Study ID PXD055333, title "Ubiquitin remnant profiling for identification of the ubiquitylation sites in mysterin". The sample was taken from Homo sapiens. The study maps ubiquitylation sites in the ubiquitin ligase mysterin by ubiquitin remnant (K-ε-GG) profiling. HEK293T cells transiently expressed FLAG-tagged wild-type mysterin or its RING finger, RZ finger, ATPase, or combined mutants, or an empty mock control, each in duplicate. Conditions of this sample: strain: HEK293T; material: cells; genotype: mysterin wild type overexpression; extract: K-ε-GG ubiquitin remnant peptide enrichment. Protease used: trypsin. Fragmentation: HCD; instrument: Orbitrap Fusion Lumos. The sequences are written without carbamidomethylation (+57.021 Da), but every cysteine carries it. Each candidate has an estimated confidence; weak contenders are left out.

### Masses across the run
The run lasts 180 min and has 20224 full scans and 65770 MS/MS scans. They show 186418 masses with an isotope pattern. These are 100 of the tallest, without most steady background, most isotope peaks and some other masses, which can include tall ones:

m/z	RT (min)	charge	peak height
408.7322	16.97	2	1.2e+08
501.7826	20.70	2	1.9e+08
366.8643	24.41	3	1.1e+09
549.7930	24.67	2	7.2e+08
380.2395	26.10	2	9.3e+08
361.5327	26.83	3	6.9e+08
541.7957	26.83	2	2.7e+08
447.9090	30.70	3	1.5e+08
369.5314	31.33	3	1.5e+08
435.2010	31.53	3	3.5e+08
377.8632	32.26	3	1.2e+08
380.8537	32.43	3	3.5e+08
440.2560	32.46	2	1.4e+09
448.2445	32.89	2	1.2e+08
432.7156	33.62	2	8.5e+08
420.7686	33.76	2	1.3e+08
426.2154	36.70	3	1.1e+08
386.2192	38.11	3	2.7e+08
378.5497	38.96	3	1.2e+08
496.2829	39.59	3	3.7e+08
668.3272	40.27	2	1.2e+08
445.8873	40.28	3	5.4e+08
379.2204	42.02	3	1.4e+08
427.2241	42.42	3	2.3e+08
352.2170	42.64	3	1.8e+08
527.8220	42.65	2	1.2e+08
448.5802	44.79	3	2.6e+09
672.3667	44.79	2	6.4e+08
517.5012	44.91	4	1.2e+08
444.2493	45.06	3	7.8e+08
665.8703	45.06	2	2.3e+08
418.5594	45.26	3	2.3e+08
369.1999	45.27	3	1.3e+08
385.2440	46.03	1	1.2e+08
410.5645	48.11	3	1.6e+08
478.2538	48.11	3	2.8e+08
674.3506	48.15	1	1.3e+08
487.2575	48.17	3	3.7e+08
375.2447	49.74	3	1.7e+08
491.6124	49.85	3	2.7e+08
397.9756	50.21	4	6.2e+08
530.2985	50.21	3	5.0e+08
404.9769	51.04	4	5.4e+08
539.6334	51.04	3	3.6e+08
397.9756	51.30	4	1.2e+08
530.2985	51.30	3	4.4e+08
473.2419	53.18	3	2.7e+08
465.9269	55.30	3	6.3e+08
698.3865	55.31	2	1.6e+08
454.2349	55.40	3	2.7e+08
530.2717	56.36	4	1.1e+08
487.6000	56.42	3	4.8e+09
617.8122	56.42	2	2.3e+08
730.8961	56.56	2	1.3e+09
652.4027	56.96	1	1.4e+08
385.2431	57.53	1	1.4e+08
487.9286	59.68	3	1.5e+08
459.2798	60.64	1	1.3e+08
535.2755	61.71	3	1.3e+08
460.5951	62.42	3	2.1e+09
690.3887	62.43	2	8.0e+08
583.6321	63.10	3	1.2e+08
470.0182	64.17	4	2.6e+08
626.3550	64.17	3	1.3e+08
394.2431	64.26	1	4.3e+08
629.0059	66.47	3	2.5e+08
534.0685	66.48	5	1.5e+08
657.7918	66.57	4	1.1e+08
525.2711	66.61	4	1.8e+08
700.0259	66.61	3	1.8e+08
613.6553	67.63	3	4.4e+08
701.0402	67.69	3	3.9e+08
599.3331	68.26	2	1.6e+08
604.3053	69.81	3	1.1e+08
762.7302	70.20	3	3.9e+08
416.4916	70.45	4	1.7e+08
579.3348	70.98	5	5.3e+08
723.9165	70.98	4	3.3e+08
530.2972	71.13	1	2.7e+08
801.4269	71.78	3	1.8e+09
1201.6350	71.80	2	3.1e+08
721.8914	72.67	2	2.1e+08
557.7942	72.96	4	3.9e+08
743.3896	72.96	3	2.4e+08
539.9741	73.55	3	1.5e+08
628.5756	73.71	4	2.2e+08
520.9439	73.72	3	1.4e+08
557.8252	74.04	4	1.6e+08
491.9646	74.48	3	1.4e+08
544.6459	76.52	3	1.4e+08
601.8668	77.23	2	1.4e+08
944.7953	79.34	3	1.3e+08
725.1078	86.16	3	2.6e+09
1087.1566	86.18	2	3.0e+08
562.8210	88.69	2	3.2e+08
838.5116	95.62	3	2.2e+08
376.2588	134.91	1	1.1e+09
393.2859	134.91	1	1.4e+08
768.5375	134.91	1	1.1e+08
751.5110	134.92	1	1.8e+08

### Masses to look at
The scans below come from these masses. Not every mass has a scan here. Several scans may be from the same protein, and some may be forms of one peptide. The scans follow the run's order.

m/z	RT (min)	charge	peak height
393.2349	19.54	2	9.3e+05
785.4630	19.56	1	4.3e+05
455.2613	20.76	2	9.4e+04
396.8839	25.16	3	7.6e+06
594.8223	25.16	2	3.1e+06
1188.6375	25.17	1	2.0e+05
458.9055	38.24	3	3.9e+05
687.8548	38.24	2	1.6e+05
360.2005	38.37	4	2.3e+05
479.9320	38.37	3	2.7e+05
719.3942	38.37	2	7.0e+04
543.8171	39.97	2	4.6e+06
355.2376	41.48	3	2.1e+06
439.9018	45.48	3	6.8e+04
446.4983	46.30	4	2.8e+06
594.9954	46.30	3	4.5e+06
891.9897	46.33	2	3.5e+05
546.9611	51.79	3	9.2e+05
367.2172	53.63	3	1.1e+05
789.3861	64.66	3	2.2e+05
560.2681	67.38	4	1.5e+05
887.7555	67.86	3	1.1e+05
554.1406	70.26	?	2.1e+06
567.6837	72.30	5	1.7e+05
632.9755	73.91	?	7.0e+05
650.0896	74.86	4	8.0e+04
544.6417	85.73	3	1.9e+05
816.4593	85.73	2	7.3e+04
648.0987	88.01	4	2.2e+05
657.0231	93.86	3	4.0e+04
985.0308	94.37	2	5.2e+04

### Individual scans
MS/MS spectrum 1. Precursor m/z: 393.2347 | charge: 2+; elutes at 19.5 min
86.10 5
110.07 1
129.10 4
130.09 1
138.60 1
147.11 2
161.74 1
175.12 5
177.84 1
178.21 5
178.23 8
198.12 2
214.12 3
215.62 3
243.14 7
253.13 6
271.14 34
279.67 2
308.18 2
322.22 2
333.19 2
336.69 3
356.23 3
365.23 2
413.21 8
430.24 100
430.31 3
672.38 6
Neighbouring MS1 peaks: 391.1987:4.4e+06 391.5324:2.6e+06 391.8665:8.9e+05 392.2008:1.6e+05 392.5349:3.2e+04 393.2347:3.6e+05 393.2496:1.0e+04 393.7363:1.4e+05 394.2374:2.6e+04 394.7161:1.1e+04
Assignment: GKGLPTGR 0.90
From: Tyrosine-protein phosphatase non-receptor type 13 (PTPN13, Q12923)
Peak labels:
430.24	y4
413.21	y4-NH3
243.14	b3
175.12	y1
86.10	L/I immonium
215.62	y4++
356.23	b4
333.19	y3

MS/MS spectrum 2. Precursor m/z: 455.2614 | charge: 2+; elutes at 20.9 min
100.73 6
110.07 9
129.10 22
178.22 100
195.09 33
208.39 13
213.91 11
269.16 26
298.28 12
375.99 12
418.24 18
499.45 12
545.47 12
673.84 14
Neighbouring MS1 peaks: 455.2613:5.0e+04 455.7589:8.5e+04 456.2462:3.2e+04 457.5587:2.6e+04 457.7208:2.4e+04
Assignment: no peptide assigned

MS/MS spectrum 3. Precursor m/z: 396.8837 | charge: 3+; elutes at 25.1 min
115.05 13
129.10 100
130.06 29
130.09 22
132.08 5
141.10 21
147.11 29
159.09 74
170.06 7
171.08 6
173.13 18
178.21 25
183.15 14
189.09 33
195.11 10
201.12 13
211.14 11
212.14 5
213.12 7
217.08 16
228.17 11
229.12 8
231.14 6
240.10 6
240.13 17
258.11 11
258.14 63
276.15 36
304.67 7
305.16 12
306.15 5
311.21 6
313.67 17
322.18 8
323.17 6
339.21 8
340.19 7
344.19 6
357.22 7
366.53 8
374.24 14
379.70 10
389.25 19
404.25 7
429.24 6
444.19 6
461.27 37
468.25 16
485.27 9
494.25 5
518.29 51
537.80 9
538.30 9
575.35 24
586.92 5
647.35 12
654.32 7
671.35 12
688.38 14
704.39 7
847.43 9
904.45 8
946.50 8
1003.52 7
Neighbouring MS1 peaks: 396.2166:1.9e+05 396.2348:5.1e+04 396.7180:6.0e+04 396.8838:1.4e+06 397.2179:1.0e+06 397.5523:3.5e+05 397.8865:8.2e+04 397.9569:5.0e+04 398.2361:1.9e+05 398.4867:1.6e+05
Assignment: KVEQWK(gg)EK 0.99
From: Polycomb group protein ASXL1 (ASXL1, Q8IXJ9)
Peak labels:
129.10	y1-H2O
159.09	W immonium
258.14	y2-H2O
518.29	y3
276.15	y2
147.11	y1
130.09	y1-NH3
468.25	b4-NH3
671.35	b5
211.14	b2-NH3
228.17	b2
485.27	b4
339.21	b3-H2O
357.22	b3
704.39	y4
340.19	b3-NH3
654.32	b5-NH3
444.19	int(EQW)

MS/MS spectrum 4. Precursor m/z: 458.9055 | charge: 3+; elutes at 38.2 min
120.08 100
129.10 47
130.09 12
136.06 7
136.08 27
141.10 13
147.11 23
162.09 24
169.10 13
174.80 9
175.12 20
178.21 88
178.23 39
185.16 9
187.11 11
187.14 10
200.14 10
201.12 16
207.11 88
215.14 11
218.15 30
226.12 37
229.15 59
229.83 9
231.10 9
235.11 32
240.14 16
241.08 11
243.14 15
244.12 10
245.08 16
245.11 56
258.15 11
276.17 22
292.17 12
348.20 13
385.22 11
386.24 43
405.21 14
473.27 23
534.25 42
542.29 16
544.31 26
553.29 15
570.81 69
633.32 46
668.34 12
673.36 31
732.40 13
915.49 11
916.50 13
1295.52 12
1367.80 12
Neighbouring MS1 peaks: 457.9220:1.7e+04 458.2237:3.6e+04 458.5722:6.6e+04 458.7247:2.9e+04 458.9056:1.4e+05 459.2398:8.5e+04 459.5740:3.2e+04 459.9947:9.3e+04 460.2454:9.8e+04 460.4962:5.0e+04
Assignment: FSPQK(gg)EASPAAK 0.99
From: E3 ubiquitin-protein ligase RAD18 (RAD18, Q9NS91)
Peak labels:
120.08	F immonium
207.11	a2
570.81	y10++
129.10	y1-H2O
386.24	y4
235.11	b2
673.36	y7
218.15	y2
544.31	y6
147.11	y1
473.27	y5
201.12	y2-NH3
240.14	int(PAA)
916.50	y8 iso1
130.09	y1-NH3
668.34	int(PQK(gg)EA)
915.49	y8
200.14	y2-H2O

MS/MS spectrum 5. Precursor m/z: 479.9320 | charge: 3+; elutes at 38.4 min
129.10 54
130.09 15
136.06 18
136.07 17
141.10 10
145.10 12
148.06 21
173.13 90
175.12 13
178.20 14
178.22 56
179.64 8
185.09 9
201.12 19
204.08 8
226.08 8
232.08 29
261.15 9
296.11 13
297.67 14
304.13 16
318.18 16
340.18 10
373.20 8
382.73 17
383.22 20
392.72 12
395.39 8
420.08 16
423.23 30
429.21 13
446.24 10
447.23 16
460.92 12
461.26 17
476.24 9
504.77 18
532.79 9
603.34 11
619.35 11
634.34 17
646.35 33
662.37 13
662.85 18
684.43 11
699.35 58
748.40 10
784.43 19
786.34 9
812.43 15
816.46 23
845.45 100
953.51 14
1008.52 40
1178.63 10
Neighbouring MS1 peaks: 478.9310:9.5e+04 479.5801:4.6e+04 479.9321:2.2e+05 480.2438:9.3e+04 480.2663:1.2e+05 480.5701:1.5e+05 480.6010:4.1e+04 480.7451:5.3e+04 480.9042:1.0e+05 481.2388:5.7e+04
Assignment: LK(gg)EHGLSIQGNK 0.90
From: E3 ubiquitin-protein ligase RAD18 (RAD18, Q9NS91)
Peak labels:
129.10	y1-H2O
646.35	y6
816.46	y8
662.85	y11++
318.18	y3
130.09	y1-NH3
953.51	y9
429.21	y4-NH3
446.24	y4
340.18	b5++

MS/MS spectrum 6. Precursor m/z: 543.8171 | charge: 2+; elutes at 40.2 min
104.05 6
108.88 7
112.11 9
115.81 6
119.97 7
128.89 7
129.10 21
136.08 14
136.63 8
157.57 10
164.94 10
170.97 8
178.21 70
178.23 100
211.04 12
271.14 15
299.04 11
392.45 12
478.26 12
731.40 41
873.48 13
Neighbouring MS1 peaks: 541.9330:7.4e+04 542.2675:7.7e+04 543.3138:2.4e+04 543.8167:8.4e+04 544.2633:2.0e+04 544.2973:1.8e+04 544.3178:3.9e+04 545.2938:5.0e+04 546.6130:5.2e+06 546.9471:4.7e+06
Assignment: not identified

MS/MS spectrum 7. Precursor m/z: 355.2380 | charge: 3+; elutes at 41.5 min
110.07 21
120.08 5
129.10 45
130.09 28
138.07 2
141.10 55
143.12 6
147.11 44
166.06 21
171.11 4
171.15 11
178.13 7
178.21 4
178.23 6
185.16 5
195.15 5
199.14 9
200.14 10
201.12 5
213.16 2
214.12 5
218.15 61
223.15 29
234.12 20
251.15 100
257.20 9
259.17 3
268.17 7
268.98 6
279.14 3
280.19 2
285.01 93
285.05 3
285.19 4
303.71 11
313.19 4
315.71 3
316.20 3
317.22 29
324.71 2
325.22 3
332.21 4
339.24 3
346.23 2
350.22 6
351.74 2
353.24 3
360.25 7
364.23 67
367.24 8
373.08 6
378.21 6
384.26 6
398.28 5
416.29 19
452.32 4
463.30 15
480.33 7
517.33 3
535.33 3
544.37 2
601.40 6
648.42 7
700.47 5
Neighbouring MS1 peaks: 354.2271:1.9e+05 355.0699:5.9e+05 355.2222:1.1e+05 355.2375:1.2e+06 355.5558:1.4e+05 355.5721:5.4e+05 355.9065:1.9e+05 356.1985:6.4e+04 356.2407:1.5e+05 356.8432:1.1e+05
Assignment: unassigned

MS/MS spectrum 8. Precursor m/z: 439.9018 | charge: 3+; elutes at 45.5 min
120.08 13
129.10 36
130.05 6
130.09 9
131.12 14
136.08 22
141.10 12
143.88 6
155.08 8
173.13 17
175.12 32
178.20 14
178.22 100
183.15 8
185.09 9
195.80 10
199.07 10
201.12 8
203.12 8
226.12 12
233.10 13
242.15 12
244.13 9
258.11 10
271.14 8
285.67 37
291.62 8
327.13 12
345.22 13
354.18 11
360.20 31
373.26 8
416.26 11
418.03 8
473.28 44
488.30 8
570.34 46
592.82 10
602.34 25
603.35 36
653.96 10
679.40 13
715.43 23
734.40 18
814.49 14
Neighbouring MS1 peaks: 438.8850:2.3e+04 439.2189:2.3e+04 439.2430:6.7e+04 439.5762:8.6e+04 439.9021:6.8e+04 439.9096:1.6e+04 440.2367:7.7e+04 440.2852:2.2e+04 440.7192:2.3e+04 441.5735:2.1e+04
Assignment: QK(gg)FTEPGAGLR 0.99
From: Leucine-rich repeat-containing protein 42 (LRRC42, Q9Y546)
Peak labels:
570.34	y6
473.28	y5
285.67	y6++
175.12	y1
345.22	y3
120.08	F immonium
242.15	int(AGL)
226.12	int(PGA)
416.26	y4

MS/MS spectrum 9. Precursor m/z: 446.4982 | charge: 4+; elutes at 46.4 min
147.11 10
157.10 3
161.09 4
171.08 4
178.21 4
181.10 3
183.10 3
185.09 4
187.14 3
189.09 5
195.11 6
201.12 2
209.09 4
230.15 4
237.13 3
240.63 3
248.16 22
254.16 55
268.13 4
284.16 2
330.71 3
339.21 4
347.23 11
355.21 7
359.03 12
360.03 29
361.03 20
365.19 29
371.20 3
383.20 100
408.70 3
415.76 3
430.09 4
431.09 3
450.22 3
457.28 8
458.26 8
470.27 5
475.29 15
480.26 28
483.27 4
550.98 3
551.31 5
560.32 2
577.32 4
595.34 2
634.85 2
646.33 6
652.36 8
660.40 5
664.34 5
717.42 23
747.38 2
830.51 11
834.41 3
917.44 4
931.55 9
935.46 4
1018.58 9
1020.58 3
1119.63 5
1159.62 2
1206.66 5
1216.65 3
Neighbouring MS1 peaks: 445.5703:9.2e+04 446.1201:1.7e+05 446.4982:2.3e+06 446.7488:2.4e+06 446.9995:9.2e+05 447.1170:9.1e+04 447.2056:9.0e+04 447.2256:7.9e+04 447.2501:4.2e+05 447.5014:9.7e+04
Assignment: RPEPPSTSTLK(gg)QVTK 0.99
From: E3 ubiquitin-protein ligase RAD18 (RAD18, Q9NS91)
Peak labels:
383.20	b3
254.16	b2
365.19	b3-H2O
480.26	b4
717.42	y5
248.16	y2
475.29	y4
347.23	y3
830.51	y6
147.11	y1
931.55	y7
1018.58	y8
458.26	y4-NH3
457.28	y4-H2O
652.36	y11++
355.21	a3
195.11	int(PP)
646.33	b6-H2O
1119.63	y9
1206.66	y10
189.09	int(ST)
470.27	int(K(gg)QV)
664.34	b6
551.31	y9-H2O++
171.08	int(ST-H2O)
161.09	int(ST-CO)
935.46	b9-H2O
230.15	y2-H2O
577.32	b5
185.09	int(PS)
240.63	b4++
157.10	int(PS-CO)
834.41	b8-H2O
183.10	b3-H2O++
415.76	y6++
237.13	b2-NH3
371.20	int(K(gg)Q)
560.32	y9++
747.38	b7-H2O
201.12	int(VT)

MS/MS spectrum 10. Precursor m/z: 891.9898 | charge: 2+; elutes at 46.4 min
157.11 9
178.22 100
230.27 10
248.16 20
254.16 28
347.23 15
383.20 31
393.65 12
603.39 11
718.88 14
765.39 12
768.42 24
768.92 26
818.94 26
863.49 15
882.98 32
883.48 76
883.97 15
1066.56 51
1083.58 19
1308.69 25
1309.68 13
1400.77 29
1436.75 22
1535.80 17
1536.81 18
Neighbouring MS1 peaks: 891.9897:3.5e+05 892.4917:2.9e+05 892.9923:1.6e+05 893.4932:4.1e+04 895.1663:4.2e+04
Same neutral mass as scan 9, at another charge and at about the same time. The peaks in common include that scan's b2, b3, y2 and y3.
Assignment: RPEPPSTSTLK(gg)QVTK 0.99
From: E3 ubiquitin-protein ligase RAD18 (RAD18, Q9NS91)
Peak labels:
883.48	precursor-NH3++
1066.56	b10
882.98	precursor-H2O++
383.20	b3
1400.77	y12
254.16	b2
768.92	b13++ iso1
818.94	b14++
1308.69	b11
768.42	b13++
1436.75	b12
248.16	y2
1536.81	b13 iso1
1535.80	b13
347.23	y3
718.88	b12++
765.39	b7

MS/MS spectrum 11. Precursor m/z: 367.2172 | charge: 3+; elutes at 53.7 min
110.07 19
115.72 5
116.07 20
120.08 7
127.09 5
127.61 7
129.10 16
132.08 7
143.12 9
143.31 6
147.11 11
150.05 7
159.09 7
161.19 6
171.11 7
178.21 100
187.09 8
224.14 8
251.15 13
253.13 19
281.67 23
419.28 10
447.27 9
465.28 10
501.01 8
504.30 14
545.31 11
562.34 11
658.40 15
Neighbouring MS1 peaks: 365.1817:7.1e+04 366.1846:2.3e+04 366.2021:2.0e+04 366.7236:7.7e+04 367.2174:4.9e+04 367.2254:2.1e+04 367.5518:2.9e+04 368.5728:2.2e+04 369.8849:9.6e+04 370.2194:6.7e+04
Assignment: no confident match

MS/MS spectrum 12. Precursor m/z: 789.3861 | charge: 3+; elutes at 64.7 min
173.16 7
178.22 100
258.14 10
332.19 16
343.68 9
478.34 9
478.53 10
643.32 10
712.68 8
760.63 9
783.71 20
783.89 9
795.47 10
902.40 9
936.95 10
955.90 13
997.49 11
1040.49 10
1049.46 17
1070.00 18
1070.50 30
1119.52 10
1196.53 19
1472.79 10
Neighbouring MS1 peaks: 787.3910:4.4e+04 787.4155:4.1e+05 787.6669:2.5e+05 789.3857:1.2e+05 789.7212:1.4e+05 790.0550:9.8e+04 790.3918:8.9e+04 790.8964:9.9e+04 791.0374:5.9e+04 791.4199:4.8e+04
Assignment: KVEQWKEK(gg)FFEDYYGQK 0.50; alternatively KVEQWK(gg)EKFFEDYYGQK 0.40
From: Polycomb group protein ASXL1 (ASXL1, Q8IXJ9)
Peak labels (first sequence):
1070.50	y15++ iso1
783.71	precursor-NH3+++
1196.53	y9
1070.00	y15++
1049.46	y8
332.19	y3
1119.52	y16++
258.14	y2-NH3
902.40	y7

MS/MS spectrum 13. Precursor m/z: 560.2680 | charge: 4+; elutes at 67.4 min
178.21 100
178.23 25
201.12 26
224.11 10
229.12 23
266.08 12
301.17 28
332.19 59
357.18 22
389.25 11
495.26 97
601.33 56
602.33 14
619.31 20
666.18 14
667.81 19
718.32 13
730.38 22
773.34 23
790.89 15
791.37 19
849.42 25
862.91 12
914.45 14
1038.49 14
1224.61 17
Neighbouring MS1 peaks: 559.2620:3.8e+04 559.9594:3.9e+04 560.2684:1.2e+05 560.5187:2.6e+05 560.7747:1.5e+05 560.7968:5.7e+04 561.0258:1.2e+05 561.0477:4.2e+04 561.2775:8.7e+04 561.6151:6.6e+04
Assignment: VEQWK(gg)EKFFEDYYGQK 0.45; alternatively VEQWKEK(gg)FFEDYYGQK 0.40
From: Polycomb group protein ASXL1 (ASXL1, Q8IXJ9)
Peak labels (first sequence):
495.26	y4
332.19	y3
201.12	a2
229.12	b2
773.34	y6
357.18	b3
914.45	b6

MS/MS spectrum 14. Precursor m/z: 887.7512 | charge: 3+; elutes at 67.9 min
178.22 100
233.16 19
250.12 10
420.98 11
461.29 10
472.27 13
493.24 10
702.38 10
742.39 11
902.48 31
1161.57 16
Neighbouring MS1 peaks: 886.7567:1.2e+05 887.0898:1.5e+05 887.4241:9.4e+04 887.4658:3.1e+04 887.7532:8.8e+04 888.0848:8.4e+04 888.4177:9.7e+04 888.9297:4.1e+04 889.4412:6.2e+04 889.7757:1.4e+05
Assignment: FLSYK(gg)TQCPTCCVTVTEPDLK 0.60
From: E3 ubiquitin-protein ligase RAD18 (RAD18, Q9NS91), if the peptide is right
Peak labels:
902.48	y8
233.16	a2
1161.57	y10
472.27	y4
493.24	b4-H2O
702.38	y6

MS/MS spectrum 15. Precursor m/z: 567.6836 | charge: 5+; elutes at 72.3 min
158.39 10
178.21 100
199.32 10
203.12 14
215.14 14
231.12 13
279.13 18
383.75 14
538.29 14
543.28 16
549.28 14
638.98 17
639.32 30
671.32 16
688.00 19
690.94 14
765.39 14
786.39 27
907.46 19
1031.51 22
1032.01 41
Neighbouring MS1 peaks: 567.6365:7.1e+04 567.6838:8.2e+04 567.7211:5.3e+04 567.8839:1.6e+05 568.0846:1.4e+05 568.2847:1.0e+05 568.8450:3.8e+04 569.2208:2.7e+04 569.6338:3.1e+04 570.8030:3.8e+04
Assignment: LNESVMVFTK(gg)DQTEKEIDEIHSK 0.50; alternatively LNESVMVFTKDQTEK(gg)EIDEIHSK 0.10
From: E3 ubiquitin-protein ligase RAD18 (RAD18, Q9NS91), if the peptide is right
Peak labels (first sequence):
1032.01	y16++ iso1
639.32	y15+++ iso1
786.39	y13++
1031.51	y16++
688.00	y16+++
907.46	y14++
638.98	y15+++
543.28	b5

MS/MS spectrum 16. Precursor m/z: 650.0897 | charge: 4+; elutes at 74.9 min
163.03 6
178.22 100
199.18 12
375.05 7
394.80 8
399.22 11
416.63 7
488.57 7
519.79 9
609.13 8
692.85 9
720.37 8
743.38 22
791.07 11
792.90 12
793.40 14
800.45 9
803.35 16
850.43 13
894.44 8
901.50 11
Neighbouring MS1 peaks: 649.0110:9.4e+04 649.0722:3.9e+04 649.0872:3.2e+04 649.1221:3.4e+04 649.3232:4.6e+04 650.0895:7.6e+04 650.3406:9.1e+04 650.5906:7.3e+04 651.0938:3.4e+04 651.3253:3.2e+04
Assignment: LIK(gg)VNDTDVTNMTHTDAVNLLR 0.90
From: Tyrosine-protein phosphatase non-receptor type 13 (PTPN13, Q12923)
Peak labels:
743.38	y13++
793.40	y14++ iso1
850.43	y15++
792.90	y14++
199.18	a2
901.50	y8
399.22	b6++
791.07	y20+++
692.85	y12++
519.79	y9++
800.45	y7

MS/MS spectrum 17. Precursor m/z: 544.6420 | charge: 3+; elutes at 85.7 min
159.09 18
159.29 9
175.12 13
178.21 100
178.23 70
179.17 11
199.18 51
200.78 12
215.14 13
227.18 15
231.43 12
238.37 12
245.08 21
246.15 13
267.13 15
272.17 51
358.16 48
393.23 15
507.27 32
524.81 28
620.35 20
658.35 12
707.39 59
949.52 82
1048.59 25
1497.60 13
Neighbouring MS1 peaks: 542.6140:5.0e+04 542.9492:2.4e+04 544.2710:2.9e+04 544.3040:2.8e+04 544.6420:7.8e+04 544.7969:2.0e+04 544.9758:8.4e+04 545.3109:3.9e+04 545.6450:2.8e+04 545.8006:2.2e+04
Assignment: ILDELVK(gg)SLNFAR 0.99
From: E3 ubiquitin-protein ligase RAD18 (RAD18, Q9NS91)
Peak labels:
949.52	y7
707.39	y6
199.18	a2
358.16	int(LDE)
507.27	y4
524.81	y8++
1048.59	y8
245.08	int(DE)
620.35	y5
227.18	b2
393.23	y3
175.12	y1
246.15	y2

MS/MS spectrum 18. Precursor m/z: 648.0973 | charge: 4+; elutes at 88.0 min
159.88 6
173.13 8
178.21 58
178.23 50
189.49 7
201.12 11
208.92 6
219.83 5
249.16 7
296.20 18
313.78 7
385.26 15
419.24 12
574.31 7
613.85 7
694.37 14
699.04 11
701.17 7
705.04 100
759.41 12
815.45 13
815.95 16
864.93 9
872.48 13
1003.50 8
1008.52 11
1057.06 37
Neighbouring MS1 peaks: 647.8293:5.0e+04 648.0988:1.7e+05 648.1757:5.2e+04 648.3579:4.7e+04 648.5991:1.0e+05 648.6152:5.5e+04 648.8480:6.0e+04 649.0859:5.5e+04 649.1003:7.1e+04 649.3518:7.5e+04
Assignment: LSLYPGDTIK(gg)ASMLDITRDPLR 0.90
From: Tyrosine-protein phosphatase non-receptor type 13 (PTPN13, Q12923)
Peak labels:
705.04	y18+++
1057.06	y18++
296.20	b3-H2O
815.95	y13++ iso1
385.26	y3
694.37	y12++
815.45	y13++
759.41	y19+++
1008.52	y17++
201.12	b2
173.13	a2

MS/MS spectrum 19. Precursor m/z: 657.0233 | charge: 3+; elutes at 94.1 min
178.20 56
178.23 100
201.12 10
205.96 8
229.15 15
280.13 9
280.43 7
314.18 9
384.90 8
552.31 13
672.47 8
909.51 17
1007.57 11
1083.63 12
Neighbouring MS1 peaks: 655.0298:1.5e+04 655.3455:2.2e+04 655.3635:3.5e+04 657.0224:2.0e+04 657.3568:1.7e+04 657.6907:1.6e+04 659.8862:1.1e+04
Assignment: (ac)-SFLK(gg)SFPPPGPAEGLLR 0.60
From: Methylosome subunit pICln (CLNS1A, P54105), if the peptide is right
Peak labels:
909.51	y9
552.31	y11++

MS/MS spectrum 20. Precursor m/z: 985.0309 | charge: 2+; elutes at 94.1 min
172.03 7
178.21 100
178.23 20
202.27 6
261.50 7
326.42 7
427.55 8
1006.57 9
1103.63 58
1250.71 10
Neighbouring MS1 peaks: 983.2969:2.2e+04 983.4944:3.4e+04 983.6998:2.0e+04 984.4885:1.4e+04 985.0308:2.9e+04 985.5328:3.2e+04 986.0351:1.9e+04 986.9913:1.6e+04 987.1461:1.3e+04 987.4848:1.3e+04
Assignment: (ac)-SFLK(gg)SFPPPGPAEGLLR 0.60
From: Methylosome subunit pICln (CLNS1A, P54105), if the peptide is right
Peak labels:
1103.63	y11
1250.71	y12
1006.57	y10

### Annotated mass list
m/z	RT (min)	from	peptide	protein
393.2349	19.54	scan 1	GKGLPTGR	PTPN13
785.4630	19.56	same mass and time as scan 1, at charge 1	GKGLPTGR	PTPN13
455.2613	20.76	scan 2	unassigned	-
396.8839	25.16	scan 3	KVEQWK(gg)EK	ASXL1
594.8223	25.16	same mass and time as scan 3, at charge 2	KVEQWK(gg)EK	ASXL1
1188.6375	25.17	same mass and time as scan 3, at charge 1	KVEQWK(gg)EK	ASXL1
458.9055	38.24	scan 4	FSPQK(gg)EASPAAK	RAD18
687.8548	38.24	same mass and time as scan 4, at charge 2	FSPQK(gg)EASPAAK	RAD18
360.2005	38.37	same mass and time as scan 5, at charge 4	LK(gg)EHGLSIQGNK	RAD18
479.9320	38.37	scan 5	LK(gg)EHGLSIQGNK	RAD18
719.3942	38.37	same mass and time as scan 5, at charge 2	LK(gg)EHGLSIQGNK	RAD18
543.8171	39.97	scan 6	unassigned	-
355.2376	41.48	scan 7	unassigned	-
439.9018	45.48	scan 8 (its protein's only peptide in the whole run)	QK(gg)FTEPGAGLR	LRRC42 (rests on one peptide)
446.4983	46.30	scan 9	RPEPPSTSTLK(gg)QVTK	RAD18
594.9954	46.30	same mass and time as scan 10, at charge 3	RPEPPSTSTLK(gg)QVTK	RAD18
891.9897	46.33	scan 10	RPEPPSTSTLK(gg)QVTK	RAD18
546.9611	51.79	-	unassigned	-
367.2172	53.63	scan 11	unassigned	-
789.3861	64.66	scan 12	KVEQWKEK(gg)FFEDYYGQK (site uncertain)	ASXL1
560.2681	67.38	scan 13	VEQWK(gg)EKFFEDYYGQK (site uncertain)	ASXL1
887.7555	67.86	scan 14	FLSYK(gg)TQCPTCCVTVTEPDLK (uncertain)	RAD18, if the peptide is right
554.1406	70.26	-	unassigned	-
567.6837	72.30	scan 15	LNESVMVFTK(gg)DQTEKEIDEIHSK (uncertain)	RAD18, if the peptide is right
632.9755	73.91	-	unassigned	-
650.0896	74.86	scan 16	LIK(gg)VNDTDVTNMTHTDAVNLLR	PTPN13
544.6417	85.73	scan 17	ILDELVK(gg)SLNFAR	RAD18
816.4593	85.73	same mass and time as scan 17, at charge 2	ILDELVK(gg)SLNFAR	RAD18
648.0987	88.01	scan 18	LSLYPGDTIK(gg)ASMLDITRDPLR	PTPN13
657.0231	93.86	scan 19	(ac)-SFLK(gg)SFPPPGPAEGLLR (uncertain)	CLNS1A, if the peptide is right
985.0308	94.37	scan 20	(ac)-SFLK(gg)SFPPPGPAEGLLR (uncertain)	CLNS1A, if the peptide is right

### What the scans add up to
- Scans 1, 16 and 18: 3 peptides of Tyrosine-protein phosphatase non-receptor type 13 (PTPN13, Q12923). These scans cover residues 206-213, 501-522 and 1834-1855 of its 2485 residues.
- Scans 3, 12 and 13: 3 peptides of Polycomb group protein ASXL1 (ASXL1, Q8IXJ9). These scans cover residues 346-362 of its 1541 residues.
- Scans 4, 5, 9, 10 and 17: 4 peptides of E3 ubiquitin-protein ligase RAD18 (RAD18, Q9NS91). These scans cover residues 77-89, 157-168, 187-201 and 260-271 of its 495 residues. Scans 14 and 15 may belong here too.